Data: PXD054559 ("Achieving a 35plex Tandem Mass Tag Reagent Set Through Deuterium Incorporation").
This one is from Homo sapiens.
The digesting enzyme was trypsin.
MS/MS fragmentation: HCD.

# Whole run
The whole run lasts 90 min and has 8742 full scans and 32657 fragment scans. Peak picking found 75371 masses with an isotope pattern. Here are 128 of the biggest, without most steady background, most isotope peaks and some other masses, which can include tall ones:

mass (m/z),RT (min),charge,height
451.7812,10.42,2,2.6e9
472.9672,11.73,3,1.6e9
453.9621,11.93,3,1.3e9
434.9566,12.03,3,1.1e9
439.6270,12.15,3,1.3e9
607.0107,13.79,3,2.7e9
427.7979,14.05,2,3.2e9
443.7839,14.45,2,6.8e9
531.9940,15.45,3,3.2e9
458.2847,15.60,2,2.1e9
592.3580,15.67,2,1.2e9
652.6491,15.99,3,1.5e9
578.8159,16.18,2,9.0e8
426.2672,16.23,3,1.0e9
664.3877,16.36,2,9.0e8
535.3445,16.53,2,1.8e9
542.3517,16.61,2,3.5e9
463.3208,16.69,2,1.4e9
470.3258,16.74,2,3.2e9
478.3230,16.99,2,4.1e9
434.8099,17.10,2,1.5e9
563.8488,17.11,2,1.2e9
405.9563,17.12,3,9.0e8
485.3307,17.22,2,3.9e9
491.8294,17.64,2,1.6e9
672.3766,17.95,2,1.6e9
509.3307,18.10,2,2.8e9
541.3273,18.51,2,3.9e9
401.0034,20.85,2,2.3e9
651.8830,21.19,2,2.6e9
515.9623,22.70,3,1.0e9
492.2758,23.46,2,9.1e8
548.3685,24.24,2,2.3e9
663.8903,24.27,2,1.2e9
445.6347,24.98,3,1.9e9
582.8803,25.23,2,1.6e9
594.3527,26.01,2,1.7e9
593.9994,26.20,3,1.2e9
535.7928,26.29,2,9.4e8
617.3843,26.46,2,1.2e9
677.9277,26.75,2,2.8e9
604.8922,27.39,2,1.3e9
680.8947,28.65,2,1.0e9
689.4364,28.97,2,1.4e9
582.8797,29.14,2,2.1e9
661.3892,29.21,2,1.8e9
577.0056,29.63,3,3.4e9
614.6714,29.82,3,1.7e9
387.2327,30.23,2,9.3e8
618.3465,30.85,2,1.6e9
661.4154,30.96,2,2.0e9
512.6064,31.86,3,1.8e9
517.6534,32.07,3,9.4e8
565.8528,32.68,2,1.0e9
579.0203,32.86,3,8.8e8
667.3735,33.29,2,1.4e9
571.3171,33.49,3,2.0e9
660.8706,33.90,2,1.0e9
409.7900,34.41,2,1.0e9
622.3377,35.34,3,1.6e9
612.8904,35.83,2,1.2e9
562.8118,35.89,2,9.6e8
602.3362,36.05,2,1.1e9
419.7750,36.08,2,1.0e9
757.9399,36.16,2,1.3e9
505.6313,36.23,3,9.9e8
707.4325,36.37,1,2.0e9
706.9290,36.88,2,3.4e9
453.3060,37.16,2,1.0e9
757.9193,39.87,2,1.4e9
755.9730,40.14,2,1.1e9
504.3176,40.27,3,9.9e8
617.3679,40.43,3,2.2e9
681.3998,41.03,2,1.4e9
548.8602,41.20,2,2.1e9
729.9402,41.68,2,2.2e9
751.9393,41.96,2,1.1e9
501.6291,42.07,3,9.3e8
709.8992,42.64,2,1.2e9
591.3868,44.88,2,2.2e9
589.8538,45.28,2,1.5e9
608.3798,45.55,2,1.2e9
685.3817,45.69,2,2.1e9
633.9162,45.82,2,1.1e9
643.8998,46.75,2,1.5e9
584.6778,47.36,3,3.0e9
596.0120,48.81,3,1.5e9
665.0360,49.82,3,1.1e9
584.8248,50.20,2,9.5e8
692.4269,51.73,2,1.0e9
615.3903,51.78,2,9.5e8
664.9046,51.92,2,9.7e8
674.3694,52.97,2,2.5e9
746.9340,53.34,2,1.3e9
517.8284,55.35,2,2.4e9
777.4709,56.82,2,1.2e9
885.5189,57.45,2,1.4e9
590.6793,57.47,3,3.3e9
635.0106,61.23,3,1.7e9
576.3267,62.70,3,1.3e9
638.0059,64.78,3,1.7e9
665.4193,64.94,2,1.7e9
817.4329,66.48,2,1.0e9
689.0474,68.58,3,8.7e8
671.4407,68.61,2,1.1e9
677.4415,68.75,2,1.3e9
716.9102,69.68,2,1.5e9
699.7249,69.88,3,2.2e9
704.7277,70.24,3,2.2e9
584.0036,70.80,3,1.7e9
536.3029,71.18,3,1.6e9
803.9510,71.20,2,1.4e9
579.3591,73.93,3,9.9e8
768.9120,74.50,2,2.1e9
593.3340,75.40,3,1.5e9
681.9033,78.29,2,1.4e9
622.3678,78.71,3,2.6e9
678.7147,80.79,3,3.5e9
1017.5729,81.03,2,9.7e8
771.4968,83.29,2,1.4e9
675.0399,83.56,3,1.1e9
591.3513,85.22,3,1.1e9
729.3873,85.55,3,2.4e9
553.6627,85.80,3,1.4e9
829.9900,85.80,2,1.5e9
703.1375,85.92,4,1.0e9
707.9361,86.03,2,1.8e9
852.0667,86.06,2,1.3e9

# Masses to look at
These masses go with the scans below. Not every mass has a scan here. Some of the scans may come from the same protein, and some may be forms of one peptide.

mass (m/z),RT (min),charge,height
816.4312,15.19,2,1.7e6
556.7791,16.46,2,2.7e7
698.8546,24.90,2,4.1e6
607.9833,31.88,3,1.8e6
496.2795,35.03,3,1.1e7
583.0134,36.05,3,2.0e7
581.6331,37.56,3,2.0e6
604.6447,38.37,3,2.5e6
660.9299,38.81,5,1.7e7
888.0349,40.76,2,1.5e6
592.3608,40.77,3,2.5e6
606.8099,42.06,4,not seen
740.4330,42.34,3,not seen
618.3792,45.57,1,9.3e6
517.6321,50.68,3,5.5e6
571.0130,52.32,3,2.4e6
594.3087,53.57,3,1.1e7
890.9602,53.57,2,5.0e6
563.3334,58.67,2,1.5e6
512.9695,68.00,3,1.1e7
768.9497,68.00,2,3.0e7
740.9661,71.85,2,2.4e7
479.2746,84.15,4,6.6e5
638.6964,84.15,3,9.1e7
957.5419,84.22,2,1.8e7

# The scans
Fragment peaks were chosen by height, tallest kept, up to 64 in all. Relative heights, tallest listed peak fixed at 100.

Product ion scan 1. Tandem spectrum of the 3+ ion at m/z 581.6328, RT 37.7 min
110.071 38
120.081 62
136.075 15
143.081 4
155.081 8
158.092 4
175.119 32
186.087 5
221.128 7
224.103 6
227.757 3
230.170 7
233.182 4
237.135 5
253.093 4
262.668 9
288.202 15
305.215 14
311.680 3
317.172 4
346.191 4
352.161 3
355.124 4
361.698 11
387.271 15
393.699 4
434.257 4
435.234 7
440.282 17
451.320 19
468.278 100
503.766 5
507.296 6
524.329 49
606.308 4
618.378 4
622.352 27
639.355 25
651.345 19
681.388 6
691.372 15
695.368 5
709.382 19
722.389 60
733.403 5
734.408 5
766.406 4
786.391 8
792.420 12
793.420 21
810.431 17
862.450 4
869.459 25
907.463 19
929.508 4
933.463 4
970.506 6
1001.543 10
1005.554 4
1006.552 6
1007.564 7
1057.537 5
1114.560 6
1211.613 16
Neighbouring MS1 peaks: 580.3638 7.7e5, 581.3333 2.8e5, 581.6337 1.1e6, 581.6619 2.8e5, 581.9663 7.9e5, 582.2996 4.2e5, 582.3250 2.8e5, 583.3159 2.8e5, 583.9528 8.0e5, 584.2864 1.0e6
Fragment matches: 175.12 = y1 +R, 288.20 = y2 +L, 387.27 = y3 +V, 524.33 = y4 +H, 262.67 = y4++, 639.36 = y5 +D, 786.39 = y6 +M[Oxidation], 393.70 = y6++, 933.46 = y7 +F, 468.28 = b1 +[TMTpro]-Y, 622.35 = b3 +PG, 709.38 = b4 +S, 810.43 = b5 +T, 158.09 = y1-NH3, 722.39 = y6-CH4SO, 361.70 = y6-CH4SO++, 869.46 = y7-CH4SO, 970.51 = y8-CH4SO, 1057.54 = y9-CH4SO, 1114.56 = y10-CH4SO, 1211.61 = y11-CH4SO, 691.37 = b4-H2O, 792.42 = b5-H2O, 440.28 = a1, 681.39 = a4, 155.08 = int PG, 237.14 = int HV, 253.09 = int DH, 352.16 = int DHV, 110.07 = H immonium, 120.08 = F immonium, 136.08 = Y immonium, 305.22 = tag ion
Best candidate: [TMTpro]-YPGSTFM[Oxidation]DHVLR
Probability correct: 0.99
Other candidates: none found
Protein: ATP-citrate synthase (ACLY, P53396)

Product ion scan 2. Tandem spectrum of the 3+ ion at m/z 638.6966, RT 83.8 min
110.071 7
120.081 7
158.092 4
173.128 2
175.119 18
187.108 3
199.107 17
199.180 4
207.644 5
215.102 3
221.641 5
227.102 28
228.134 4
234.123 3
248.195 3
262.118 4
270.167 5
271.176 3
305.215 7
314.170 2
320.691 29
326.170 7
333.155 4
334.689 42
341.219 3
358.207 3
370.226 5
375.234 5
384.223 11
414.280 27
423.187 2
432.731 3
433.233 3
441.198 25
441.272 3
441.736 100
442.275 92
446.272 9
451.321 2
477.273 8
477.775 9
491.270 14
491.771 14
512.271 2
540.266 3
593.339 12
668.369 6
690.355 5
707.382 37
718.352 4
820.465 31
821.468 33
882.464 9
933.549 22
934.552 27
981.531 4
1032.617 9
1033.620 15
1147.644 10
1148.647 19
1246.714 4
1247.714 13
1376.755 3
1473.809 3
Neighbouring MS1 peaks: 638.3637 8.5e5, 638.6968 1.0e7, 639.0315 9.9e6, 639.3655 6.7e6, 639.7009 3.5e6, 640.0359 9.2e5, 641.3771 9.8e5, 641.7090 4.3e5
Fragment matches: 175.12 = y1 +R, 375.23 = y3 +SL, 446.27 = y4 +A, 593.34 = y5 +F, 707.38 = y6 +N, 820.47 = y7 +I, 933.55 = y8 +L, 1032.62 = y9 +V, 1147.64 = y10 +D, 1246.71 = y11 +V, 442.28 = b1 +[TMTpro]-H, 221.64 = b1++, 270.17 = b2++ +P, 668.37 = b3 +E, 334.69 = b3++, 384.22 = b4++ +V, 882.46 = b5 +D, 441.74 = b5++, 981.53 = b6 +V, 491.27 = b6++, 158.09 = y1-NH3, 271.18 = y2-NH3, 358.21 = y3-NH3, 690.36 = y6-NH3, 432.73 = b5-H2O++, 414.28 = a1, 187.11 = int VD-CO, 199.11 = int PE-CO, 215.10 = int VD, 227.10 = int PE, 228.13 = int IN, 234.12 = int NF-CO, 262.12 = int NF, 314.17 = int VDV, 326.17 = int PEV, 333.16 = int NFA, 341.22 = int LIN, 441.20 = int PEVD, 441.27 = int DVLI, 540.27 = int PEVDV, 110.07 = H immonium, 120.08 = F immonium, 305.22 = tag ion, 491.77 = b6++ M+1, 821.47 = y7 M+1
Best candidate: [TMTpro]-HPEVDVLINFASLR
Probability correct: 0.99
Other candidates: none found
Protein: ATP-citrate synthase (ACLY, P53396)

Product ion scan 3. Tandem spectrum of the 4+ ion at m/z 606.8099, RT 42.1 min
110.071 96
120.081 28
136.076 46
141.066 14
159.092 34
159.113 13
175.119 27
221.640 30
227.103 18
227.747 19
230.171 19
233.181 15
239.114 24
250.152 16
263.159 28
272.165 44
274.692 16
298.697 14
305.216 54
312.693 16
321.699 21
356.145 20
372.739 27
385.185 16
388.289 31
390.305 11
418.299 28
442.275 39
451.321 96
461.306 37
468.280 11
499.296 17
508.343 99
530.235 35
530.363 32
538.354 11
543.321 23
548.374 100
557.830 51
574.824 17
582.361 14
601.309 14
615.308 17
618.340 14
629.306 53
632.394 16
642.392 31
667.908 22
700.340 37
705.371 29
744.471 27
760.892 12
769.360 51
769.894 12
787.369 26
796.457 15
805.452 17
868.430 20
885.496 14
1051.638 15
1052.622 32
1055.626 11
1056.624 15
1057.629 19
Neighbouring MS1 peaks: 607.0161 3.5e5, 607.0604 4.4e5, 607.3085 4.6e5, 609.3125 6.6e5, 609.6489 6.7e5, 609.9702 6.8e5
Fragment matches: 451.32 = y1 +K[TMTpro], 508.34 = y2 +G, 744.47 = y4 +HV, 372.74 = y4++, 574.82 = y8++, 618.34 = y9++ +S, 705.37 = y11++ +SS, 769.89 = y12++ +E, 239.11 = b2 +HT, 530.24 = b5 +FSG, 629.31 = b6 +V, 700.34 = b7 +A, 787.37 = b8 +S, 760.89 = y12-H2O++, 769.36 = b8-H2O, 385.19 = b8-H2O++, 868.43 = b9-H2O, 601.31 = a6, 110.07 = H immonium, 120.08 = F immonium, 305.22 = tag ion
Best candidate: HTFSGVASVESSSGEAFHVGK[TMTpro]
Probability correct: 0.99
Other candidates: none found
Protein: Alpha-2-HS-glycoprotein (AHSG, P12763, Bos taurus), a common contaminant

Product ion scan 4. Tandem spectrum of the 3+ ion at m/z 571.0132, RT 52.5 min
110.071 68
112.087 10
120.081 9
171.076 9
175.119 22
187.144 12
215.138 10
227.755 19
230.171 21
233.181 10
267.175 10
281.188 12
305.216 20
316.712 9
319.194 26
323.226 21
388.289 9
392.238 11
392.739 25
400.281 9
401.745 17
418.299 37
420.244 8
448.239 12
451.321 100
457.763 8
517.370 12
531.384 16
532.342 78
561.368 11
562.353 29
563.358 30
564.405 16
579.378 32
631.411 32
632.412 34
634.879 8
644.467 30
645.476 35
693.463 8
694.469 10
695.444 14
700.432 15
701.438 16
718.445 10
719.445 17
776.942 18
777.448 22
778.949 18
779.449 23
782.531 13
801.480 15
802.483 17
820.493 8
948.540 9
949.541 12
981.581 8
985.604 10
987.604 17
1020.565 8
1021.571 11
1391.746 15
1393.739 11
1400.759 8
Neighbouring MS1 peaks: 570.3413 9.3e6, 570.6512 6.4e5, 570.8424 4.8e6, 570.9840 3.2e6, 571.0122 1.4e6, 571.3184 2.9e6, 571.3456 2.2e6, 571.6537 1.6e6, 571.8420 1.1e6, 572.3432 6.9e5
Fragment matches: 451.32 = y1 +K[TMTpro], 579.38 = y2 +Q, 418.30 = b1 +[TMTpro]-L, 532.34 = b2 +N, 631.41 = b3 +V, 718.45 = b4 +S, 948.54 = b6 +TE, 561.37 = y2-H2O, 562.35 = y2-NH3, 700.43 = b4-H2O, 801.48 = b5-H2O, 305.22 = tag ion
Best candidate: [TMTpro]-LNVSTEALQK[TMTpro]
Probability correct: 0.95
Other candidates: none found
Protein: Breast cancer type 2 susceptibility protein (BRCA2, P51587)

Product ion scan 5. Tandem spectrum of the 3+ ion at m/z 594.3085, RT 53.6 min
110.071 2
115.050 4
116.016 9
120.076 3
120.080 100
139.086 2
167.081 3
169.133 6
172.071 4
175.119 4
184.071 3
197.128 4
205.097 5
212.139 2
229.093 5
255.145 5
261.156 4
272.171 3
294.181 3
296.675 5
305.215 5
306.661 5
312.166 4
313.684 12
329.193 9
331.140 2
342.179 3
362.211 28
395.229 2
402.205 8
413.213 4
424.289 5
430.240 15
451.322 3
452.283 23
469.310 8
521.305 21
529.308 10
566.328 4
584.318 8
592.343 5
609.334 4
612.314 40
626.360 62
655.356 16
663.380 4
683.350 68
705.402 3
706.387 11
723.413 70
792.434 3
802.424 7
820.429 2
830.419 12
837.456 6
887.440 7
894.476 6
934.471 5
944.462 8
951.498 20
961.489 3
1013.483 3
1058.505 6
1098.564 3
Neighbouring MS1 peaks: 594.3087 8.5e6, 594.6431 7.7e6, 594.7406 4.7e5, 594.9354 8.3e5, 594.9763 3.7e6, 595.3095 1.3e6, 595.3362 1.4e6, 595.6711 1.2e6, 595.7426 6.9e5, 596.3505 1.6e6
Fragment matches: 175.12 = y1 +R, 272.17 = y2 +P, 329.19 = y3 +G, 430.24 = y4 +T, 529.31 = y5 +V, 626.36 = y6 +P, 313.68 = y6++, 723.41 = y7 +P, 362.21 = y7++, 837.46 = y8 +N, 894.48 = y9 +G, 951.50 = y10 +G, 1098.56 = y11 +F, 452.28 = b1 +[TMTpro]-F, 612.31 = b2 +C[Carbamidomethyl], 683.35 = b3 +A, 830.42 = b4 +F, 887.44 = b5 +G, 944.46 = b6 +G, 1058.51 = b7 +N, 255.15 = y2-NH3, 312.17 = y3-NH3, 413.21 = y4-NH3, 609.33 = y6-NH3, 705.40 = y7-H2O, 706.39 = y7-NH3, 820.43 = y8-NH3, 934.47 = y10-NH3, 424.29 = a1, 584.32 = a2, 655.36 = a3, 802.42 = a4, 115.05 = int GG, 169.13 = int PV-CO, 172.07 = int GN, 197.13 = int PV, 205.10 = int FG, 229.09 = int GGN, 294.18 = int PPV, 395.23 = int PPVT, 120.08 = F immonium, 305.22 = tag ion
Best candidate: [TMTpro]-FC[Carbamidomethyl]AFGGNPPVTGPR
Probability correct: 0.99
Other candidates: none found
Protein: DNA-directed RNA polymerase I subunit RPA34 (POLR1G, O15446)

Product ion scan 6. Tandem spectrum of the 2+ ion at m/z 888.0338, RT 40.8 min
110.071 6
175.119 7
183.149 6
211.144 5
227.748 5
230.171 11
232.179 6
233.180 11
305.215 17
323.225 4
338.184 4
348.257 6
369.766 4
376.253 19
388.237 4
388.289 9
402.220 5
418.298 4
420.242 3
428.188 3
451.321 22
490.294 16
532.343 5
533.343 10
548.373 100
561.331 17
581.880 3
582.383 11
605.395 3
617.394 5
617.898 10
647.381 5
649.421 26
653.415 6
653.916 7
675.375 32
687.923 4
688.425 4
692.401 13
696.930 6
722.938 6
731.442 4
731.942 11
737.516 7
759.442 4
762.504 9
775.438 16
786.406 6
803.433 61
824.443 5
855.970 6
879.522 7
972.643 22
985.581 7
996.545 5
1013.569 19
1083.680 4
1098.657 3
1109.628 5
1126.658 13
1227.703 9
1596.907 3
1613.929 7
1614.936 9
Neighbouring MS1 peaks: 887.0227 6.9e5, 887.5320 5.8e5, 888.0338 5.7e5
Fragment matches: 451.32 = y1 +K[TMTpro], 548.37 = y2 +P, 649.42 = y3 +T, 762.50 = y4 +L, 972.64 = y6 +PL, 376.25 = b1 +[TMTpro]-A, 490.29 = b2 +N, 561.33 = b3 +A, 675.38 = b4 +N, 803.43 = b5 +Q, 1013.57 = b7 +PL, 1126.66 = b8 +L, 1227.70 = b9 +T, 1083.68 = y7-NH3, 786.41 = b5-NH3, 996.55 = b7-NH3, 1109.63 = b8-NH3, 348.26 = a1, 647.38 = a4, 775.44 = a5, 985.58 = a7, 1098.66 = a8, 879.52 = prec-NH3++, 183.15 = int PL-CO, 211.14 = int PL, 428.19 = int NANQ, 305.22 = tag ion
Best candidate: [TMTpro]-ANANQPLLTPK[TMTpro]
Probability correct: 0.99
Other candidates: none found
Protein: E3 ubiquitin-protein ligase Jade-2 (JADE2, Q9NQC1)

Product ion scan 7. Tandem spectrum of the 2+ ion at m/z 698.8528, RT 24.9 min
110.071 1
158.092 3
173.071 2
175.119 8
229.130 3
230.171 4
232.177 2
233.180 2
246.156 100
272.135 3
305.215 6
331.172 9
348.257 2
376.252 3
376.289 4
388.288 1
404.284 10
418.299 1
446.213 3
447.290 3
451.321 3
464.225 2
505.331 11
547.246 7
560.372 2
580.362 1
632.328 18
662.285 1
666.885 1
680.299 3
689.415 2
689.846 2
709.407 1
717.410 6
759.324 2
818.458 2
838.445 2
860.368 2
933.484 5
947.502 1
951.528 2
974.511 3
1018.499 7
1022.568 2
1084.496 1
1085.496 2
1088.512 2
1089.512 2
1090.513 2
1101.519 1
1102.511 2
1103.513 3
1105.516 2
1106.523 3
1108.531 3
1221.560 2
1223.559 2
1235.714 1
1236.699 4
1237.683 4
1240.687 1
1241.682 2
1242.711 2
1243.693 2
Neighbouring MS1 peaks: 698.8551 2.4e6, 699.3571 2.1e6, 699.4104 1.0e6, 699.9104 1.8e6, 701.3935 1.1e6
Fragment matches: 175.12 = y1 +R, 246.16 = y2 +A, 464.23 = y3 +W[Dioxidation], 680.30 = y5 +TD, 404.28 = b1 +[TMTpro]-V, 505.33 = b2 +T, 717.41 = b4 +PD, 818.46 = b5 +T, 933.48 = b6 +D, 158.09 = y1-NH3, 229.13 = y2-NH3, 446.21 = y3-H2O, 662.29 = y5-H2O, 376.29 = a1, 689.42 = a4, 689.85 = prec-H2O++, 305.22 = tag ion
Best candidate: [TMTpro]-VTPDTDW[Dioxidation]AR
Probability correct: 0.90
Other candidates: none found
Protein: ATP-citrate synthase (ACLY, P53396)

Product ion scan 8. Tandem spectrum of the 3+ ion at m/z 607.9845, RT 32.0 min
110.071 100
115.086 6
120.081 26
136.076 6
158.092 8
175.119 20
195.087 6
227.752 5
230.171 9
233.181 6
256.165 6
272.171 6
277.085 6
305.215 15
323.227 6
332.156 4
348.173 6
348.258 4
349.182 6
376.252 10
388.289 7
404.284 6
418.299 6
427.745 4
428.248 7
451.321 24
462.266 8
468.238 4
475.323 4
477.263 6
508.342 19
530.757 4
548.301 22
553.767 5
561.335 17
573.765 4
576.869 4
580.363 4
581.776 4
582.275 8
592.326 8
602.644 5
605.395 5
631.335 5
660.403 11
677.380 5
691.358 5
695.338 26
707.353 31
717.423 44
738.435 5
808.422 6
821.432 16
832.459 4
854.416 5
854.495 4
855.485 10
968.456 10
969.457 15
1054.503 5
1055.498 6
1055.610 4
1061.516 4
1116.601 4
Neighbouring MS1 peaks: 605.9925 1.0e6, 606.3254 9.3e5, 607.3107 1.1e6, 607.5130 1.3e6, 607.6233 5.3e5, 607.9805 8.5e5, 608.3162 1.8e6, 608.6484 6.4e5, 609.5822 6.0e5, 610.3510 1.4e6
Fragment matches: 175.12 = y1 +R, 349.18 = y3 +SS, 462.27 = y4 +L, 561.34 = y5 +V, 660.40 = y6 +V, 717.42 = y7 +G, 427.75 = y8++ +H, 376.25 = b1 +[TMTpro]-A, 592.33 = b3 +TD, 707.35 = b4 +D, 854.42 = b5 +F, 968.46 = b6 +N, 581.78 = b8++ +HG, 158.09 = y1-NH3, 332.16 = y3-NH3, 348.26 = a1, 195.09 = int HG, 256.17 = int GVV, 110.07 = H immonium, 120.08 = F immonium, 305.22 = tag ion
Best candidate: [TMTpro]-ATDDFNHGVVLSSR
Probability correct: 0.99
Other candidates: none found
Protein: Neuralized-like protein 4 (NEURL4, Q96JN8)

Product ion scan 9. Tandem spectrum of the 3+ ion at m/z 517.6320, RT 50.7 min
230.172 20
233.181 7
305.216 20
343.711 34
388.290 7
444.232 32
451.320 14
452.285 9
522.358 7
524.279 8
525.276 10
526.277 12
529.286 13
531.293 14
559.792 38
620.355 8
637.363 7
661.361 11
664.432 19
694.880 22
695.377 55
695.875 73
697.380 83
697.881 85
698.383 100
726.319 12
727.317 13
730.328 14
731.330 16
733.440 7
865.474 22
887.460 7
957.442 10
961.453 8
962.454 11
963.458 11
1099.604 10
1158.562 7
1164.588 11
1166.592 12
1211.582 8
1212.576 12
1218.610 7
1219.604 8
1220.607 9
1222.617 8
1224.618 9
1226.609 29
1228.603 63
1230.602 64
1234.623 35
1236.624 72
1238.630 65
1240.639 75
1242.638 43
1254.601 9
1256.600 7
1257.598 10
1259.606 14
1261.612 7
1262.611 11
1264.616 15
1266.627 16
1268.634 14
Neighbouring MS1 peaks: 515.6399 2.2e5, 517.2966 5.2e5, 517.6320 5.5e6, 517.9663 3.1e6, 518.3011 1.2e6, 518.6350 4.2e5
Fragment matches: 451.32 = y1 +K[TMTpro], 522.36 = y2 +A, 664.43 = y4 +AA, 1099.60 = y9, 452.29 = b1 +[TMTpro]-F, 637.36 = b4 +GGA, 887.46 = b6 +LD[Cation:Na], 305.22 = tag ion
Best candidate: [TMTpro]-FGGALDAAAK[TMTpro], carrying a sodium ion in place of a proton (+21.982 Da) at an undetermined site
Probability correct: 0.40
Other candidates: something else, 0.60
Protein: ATP-citrate synthase (ACLY, P53396), if the peptide is right

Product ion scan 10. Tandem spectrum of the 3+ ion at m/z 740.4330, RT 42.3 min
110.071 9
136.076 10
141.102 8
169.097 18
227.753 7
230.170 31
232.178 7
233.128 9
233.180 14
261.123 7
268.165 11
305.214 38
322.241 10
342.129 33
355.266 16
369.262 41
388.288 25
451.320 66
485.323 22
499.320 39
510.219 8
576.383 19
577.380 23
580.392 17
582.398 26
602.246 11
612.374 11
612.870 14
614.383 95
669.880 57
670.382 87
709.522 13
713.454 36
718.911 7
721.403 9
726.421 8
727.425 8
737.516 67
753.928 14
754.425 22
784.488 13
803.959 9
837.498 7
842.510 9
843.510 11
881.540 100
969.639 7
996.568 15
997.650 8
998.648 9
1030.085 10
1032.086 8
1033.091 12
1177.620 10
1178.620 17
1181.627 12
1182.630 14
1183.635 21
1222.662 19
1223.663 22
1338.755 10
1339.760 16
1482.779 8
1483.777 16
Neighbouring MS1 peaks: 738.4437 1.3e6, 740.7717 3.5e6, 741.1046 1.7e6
Fragment matches: 451.32 = y1 +K[TMTpro], 614.38 = y2 +Y, 713.45 = y3 +V, 784.49 = y4 +A, 881.54 = y5 +P, 996.57 = y6 +D, 1222.66 = y8 +PE, 1482.78 = y10 +PY, 737.52 = b1 +[TMTpro]-K[TMTpro], 369.26 = b1++, 499.32 = b3++ +PY, 1338.76 = b6 +PED, 669.88 = b6++, 753.93 = b8++ +PA, 709.52 = a1, 969.64 = a3, 141.10 = int PA-CO, 169.10 = int PA, 233.13 = int PY-CO, 261.12 = int PY, 268.17 = int PAV, 342.13 = int PED, 510.22 = int PEDPA, 602.25 = int PYPED, 136.08 = Y immonium, 305.21 = tag ion, 670.38 = b6++ M+1, 754.43 = b8++ M+1, 1223.66 = y8 M+1
Best candidate: [TMTpro]-K[TMTpro]PYPEDPAVYK[TMTpro]
Probability correct: 0.99
Other candidates: none found
Protein: CCR4-NOT transcription complex subunit 4 (CNOT4, O95628)

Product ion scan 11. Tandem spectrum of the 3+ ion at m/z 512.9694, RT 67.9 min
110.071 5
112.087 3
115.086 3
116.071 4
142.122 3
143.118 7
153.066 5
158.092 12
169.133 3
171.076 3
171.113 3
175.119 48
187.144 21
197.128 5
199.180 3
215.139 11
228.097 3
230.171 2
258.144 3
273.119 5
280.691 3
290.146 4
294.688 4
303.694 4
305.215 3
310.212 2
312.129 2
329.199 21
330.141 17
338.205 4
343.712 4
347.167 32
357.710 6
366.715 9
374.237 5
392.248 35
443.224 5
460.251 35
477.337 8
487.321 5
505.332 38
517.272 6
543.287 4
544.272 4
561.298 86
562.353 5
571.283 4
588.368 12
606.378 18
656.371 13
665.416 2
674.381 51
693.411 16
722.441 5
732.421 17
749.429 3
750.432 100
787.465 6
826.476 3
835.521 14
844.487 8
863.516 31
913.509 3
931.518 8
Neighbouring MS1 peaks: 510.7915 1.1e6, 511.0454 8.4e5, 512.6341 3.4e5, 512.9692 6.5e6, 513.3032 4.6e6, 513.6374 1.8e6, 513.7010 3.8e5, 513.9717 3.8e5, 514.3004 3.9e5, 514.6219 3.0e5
Fragment matches: 175.12 = y1 +R, 290.15 = y2 +D, 347.17 = y3 +G, 460.25 = y4 +I, 561.30 = y5 +T, 674.38 = y6 +L, 787.47 = y7 +L, 844.49 = y8 +G, 931.52 = y9 +S, 392.25 = b1 +[TMTpro]-S, 505.33 = b2 +L, 606.38 = b3 +T, 693.41 = b4 +S, 750.43 = b5 +G, 863.52 = b6 +L, 158.09 = y1-NH3, 273.12 = y2-NH3, 330.14 = y3-NH3, 443.22 = y4-NH3, 543.29 = y5-H2O, 544.27 = y5-NH3, 656.37 = y6-H2O, 826.48 = y8-H2O, 913.51 = y9-H2O, 487.32 = b2-H2O, 588.37 = b3-H2O, 732.42 = b5-H2O, 477.34 = a2, 665.42 = a4, 722.44 = a5, 835.52 = a6, 143.12 = int GL-CO, 171.11 = int GL, 187.14 = int LT-CO, 197.13 = int LT-H2O, 215.14 = int LT, 258.14 = int SGL, 112.09 = R-NH3 immonium, 305.22 = tag ion
Best candidate: [TMTpro]-SLTSGLLTIGDR
Probability correct: 0.99
Other candidates: none found
Protein: ATP-citrate synthase (ACLY, P53396)

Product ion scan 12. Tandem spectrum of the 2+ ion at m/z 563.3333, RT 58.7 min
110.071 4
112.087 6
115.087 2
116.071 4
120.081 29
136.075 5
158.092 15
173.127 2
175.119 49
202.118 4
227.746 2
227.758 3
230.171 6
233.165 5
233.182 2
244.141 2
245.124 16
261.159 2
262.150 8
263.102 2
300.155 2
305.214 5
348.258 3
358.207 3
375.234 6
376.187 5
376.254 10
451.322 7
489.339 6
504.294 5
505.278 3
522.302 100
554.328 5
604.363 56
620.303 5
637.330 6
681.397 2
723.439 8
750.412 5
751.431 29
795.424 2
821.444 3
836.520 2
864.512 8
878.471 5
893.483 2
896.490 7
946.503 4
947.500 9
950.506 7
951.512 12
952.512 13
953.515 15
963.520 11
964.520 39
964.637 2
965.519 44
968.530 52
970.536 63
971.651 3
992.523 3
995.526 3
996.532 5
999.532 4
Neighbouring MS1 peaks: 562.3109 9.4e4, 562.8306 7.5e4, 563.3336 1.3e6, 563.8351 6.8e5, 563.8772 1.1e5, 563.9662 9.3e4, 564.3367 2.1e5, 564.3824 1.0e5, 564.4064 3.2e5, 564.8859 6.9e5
Fragment matches: 175.12 = y1 +R, 262.15 = y2 +S, 375.23 = y3 +L, 522.30 = y4 +F, 637.33 = y5 +D, 750.41 = y6 +L, 376.25 = b1 +[TMTpro]-A, 489.34 = b2 +L, 604.36 = b3 +D, 751.43 = b4 +F, 864.51 = b5 +L, 158.09 = y1-NH3, 244.14 = y2-H2O, 245.12 = y2-NH3, 358.21 = y3-NH3, 504.29 = y4-H2O, 505.28 = y4-NH3, 620.30 = y5-NH3, 348.26 = a1, 723.44 = a4, 836.52 = a5, 554.33 = prec-H2O++, 233.17 = int FL-CO, 261.16 = int FL, 263.10 = int DF, 376.19 = int LDF, 112.09 = R-NH3 immonium, 120.08 = F immonium, 305.21 = tag ion
Best candidate: [TMTpro]-ALDFLSR
Probability correct: 0.99
Other candidates: none found
Protein: Breast cancer type 2 susceptibility protein (BRCA2, P51587)

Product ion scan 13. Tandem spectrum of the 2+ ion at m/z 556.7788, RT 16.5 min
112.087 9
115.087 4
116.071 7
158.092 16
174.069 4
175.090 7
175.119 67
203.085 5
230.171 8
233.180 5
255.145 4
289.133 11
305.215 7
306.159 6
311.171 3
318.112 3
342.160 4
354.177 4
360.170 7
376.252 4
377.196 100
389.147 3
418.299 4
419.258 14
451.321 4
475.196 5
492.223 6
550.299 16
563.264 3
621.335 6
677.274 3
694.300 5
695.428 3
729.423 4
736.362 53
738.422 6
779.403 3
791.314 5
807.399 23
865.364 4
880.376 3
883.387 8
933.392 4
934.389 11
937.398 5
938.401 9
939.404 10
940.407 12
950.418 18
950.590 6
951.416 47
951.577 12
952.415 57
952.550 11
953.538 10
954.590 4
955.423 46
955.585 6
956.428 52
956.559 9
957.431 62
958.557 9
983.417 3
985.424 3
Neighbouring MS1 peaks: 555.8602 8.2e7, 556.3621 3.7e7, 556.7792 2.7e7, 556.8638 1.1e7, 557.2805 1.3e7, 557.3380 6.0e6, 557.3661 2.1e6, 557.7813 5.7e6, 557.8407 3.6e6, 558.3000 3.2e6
Fragment matches: 175.12 = y1 +R, 306.16 = y2 +M, 377.20 = y3 +A, 492.22 = y4 +D, 563.26 = y5 +A, 694.30 = y6 +M, 419.26 = b1 +[TMTpro]-N, 550.30 = b2 +M, 621.34 = b3 +A, 736.36 = b4 +D, 807.40 = b5 +A, 158.09 = y1-NH3, 289.13 = y2-NH3, 360.17 = y3-NH3, 475.20 = y4-NH3, 677.27 = y6-NH3, 779.40 = a5, 318.11 = int MAD, 389.15 = int MADA, 112.09 = R-NH3 immonium, 305.22 = tag ion
Best candidate: [TMTpro]-NMADAMR
Probability correct: 0.99
Other candidates: none found
Protein: ATP-citrate synthase (ACLY, P53396)

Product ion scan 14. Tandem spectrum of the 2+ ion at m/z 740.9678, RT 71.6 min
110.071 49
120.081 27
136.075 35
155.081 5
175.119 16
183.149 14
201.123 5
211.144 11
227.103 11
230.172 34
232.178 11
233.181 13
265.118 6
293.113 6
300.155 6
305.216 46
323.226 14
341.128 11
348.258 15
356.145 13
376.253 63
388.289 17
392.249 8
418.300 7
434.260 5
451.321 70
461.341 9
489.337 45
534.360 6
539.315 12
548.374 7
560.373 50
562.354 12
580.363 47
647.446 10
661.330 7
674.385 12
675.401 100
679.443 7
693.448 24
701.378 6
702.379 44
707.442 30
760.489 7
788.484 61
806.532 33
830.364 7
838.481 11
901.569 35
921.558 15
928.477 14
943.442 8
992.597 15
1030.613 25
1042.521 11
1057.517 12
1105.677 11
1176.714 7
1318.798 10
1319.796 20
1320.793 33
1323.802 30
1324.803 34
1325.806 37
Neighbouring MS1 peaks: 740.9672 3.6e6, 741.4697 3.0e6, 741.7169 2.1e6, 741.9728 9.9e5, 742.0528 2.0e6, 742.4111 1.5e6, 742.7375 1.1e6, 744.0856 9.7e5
Fragment matches: 451.32 = y1 +K[TMTpro], 580.36 = y2 +E, 693.45 = y3 +I, 806.53 = y4 +L, 921.56 = y5 +D, 992.60 = y6 +A, 1105.68 = y7 +L, 376.25 = b1 +[TMTpro]-A, 489.34 = b2 +L, 560.37 = b3 +A, 675.40 = b4 +D, 788.48 = b5 +L, 901.57 = b6 +I, 1030.61 = b7 +E, 562.35 = y2-H2O, 348.26 = a1, 461.34 = a2, 760.49 = a5, 300.16 = int LAD, 305.22 = tag ion
Best candidate: [TMTpro]-ALADLIEK[TMTpro]
Probability correct: 0.99
Other candidates: none found
Protein: CCR4-NOT transcription complex subunit 4 (CNOT4, O95628)

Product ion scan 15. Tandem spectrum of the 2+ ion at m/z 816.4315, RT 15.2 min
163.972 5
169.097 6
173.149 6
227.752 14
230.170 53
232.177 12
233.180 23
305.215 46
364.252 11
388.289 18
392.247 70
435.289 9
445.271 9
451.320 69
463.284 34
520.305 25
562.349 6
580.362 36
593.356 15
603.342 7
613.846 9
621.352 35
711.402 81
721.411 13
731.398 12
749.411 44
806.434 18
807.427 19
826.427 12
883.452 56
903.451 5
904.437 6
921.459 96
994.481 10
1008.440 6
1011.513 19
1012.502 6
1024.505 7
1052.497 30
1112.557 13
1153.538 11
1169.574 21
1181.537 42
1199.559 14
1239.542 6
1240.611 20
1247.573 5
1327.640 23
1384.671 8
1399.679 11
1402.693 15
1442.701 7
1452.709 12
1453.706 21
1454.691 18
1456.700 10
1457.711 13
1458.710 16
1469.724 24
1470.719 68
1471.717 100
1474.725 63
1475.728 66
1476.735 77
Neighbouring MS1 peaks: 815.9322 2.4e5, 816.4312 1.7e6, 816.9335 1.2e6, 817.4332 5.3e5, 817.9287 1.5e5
Fragment matches: 451.32 = y1 +K[TMTpro], 580.36 = y2 +E, 711.40 = y3 +M, 826.43 = y4 +D, 883.45 = y5 +G, 1011.51 = y6 +Q, 1112.56 = y7 +T, 1169.57 = y8 +G, 1240.61 = y9 +A, 392.25 = b1 +[TMTpro]-S, 463.28 = b2 +A, 520.31 = b3 +G, 621.35 = b4 +T, 749.41 = b5 +Q, 806.43 = b6 +G, 921.46 = b7 +D, 1052.50 = b8 +M, 1181.54 = b9 +E, 562.35 = y2-H2O, 994.48 = y6-NH3, 445.27 = b2-H2O, 603.34 = b4-H2O, 731.40 = b5-H2O, 903.45 = b7-H2O, 904.44 = b7-NH3, 364.25 = a1, 435.29 = a2, 593.36 = a4, 721.41 = a5, 1024.51 = a8, 807.43 = prec-H2O++, 305.22 = tag ion
Best candidate: [TMTpro]-SAGTQGDMEK[TMTpro]
Probability correct: 0.99
Other candidates: none found
Protein: Neuralized-like protein 4 (NEURL4, Q96JN8)

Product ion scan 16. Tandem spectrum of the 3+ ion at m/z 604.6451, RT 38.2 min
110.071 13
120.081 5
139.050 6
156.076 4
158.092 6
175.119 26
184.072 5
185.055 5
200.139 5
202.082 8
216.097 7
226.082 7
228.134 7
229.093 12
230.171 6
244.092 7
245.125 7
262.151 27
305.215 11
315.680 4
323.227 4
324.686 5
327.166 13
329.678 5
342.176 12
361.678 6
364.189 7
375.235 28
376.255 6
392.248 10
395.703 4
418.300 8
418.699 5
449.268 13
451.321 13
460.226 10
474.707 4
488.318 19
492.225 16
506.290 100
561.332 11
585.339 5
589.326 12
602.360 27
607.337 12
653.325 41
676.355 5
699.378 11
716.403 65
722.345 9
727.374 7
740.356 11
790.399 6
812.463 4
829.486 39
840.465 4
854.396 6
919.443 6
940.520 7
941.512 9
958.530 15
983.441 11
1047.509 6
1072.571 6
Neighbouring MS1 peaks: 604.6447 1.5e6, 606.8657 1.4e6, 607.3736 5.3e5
Fragment matches: 175.12 = y1 +R, 262.15 = y2 +S, 375.24 = y3 +I, 488.32 = y4 +I, 602.36 = y5 +N, 716.40 = y6 +N, 829.49 = y7 +L, 958.53 = y8 +E, 1072.57 = y9 +N, 392.25 = b1 +[TMTpro]-S, 449.27 = b2 +G, 506.29 = b3 +G, 653.33 = b4 +M[Oxidation], 740.36 = b5 +S, 854.40 = b6 +N, 983.44 = b7 +E, 158.09 = y1-NH3, 245.13 = y2-NH3, 585.34 = y5-NH3, 699.38 = y6-NH3, 812.46 = y7-NH3, 940.52 = y8-H2O, 941.51 = y8-NH3, 589.33 = b4-CH4SO, 676.36 = b5-CH4SO, 722.35 = b5-H2O, 790.40 = b6-CH4SO, 919.44 = b7-CH4SO, 184.07 = int SN-H2O, 200.14 = int LN-CO, 202.08 = int SN, 216.10 = int NE-CO, 226.08 = int NE-H2O, 228.13 = int LN, 229.09 = int NN, 244.09 = int NE, 342.18 = int LNN, 305.22 = tag ion
Best candidate: [TMTpro]-SGGM[Oxidation]SNELNNIISR
Probability correct: 0.99
Other candidates: none found
Protein: ATP-citrate synthase (ACLY, P53396)

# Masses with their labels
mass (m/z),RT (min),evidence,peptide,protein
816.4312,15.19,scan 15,[TMTpro]-SAGTQGDMEK[TMTpro],NEURL4
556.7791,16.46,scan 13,[TMTpro]-NMADAMR,ACLY
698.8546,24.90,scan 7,[TMTpro]-VTPDTDW[Dioxidation]AR,ACLY
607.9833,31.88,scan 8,[TMTpro]-ATDDFNHGVVLSSR,NEURL4
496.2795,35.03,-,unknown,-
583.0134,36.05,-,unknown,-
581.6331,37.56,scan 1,[TMTpro]-YPGSTFM[Oxidation]DHVLR,ACLY
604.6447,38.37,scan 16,[TMTpro]-SGGM[Oxidation]SNELNNIISR,ACLY
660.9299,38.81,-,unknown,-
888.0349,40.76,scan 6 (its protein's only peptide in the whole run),[TMTpro]-ANANQPLLTPK[TMTpro],JADE2 (rests on one peptide)
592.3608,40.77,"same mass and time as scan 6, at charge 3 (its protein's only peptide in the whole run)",[TMTpro]-ANANQPLLTPK[TMTpro],JADE2 (rests on one peptide)
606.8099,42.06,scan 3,HTFSGVASVESSSGEAFHVGK[TMTpro],"AHSG of Bos taurus, a contaminant"
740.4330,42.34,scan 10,[TMTpro]-K[TMTpro]PYPEDPAVYK[TMTpro],CNOT4
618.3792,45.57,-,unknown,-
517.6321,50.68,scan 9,[TMTpro]-FGGALDAAAK[TMTpro] with a sodium ion in place of a proton (+21.982 Da); the site is not settled (only a guess),"ACLY, if the peptide is right"
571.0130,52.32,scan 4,[TMTpro]-LNVSTEALQK[TMTpro],BRCA2
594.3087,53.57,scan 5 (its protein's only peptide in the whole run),[TMTpro]-FC[Carbamidomethyl]AFGGNPPVTGPR,POLR1G (rests on one peptide)
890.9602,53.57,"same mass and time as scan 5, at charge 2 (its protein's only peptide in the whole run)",[TMTpro]-FC[Carbamidomethyl]AFGGNPPVTGPR,POLR1G (rests on one peptide)
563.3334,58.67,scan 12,[TMTpro]-ALDFLSR,BRCA2
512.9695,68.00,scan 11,[TMTpro]-SLTSGLLTIGDR,ACLY
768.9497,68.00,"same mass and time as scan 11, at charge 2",[TMTpro]-SLTSGLLTIGDR,ACLY
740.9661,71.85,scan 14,[TMTpro]-ALADLIEK[TMTpro],CNOT4
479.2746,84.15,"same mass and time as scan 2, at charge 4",[TMTpro]-HPEVDVLINFASLR,ACLY
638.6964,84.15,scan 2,[TMTpro]-HPEVDVLINFASLR,ACLY
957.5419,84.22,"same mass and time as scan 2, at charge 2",[TMTpro]-HPEVDVLINFASLR,ACLY

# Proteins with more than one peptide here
- Scans 1, 2, 7, 11, 13 and 16: 6 peptides of ATP-citrate synthase (ACLY, P53396). These scans cover residues 34-42, 555-561, 563-576, 663-676, 692-703 and 923-934 of its 1101 residues. Scan 9 may belong here too.
- Scans 4 and 12: 2 peptides of Breast cancer type 2 susceptibility protein (BRCA2, P51587). These scans cover residues 1227-1236 and 3270-3276 of its 3418 residues.
- Scans 8 and 15: 2 peptides of Neuralized-like protein 4 (NEURL4, Q96JN8). These scans cover residues 545-558 and 1303-1312 of its 1562 residues.
- Scans 10 and 14: 2 peptides of CCR4-NOT transcription complex subunit 4 (CNOT4, O95628). These scans cover residues 58-68 and 414-421 of its 575 residues.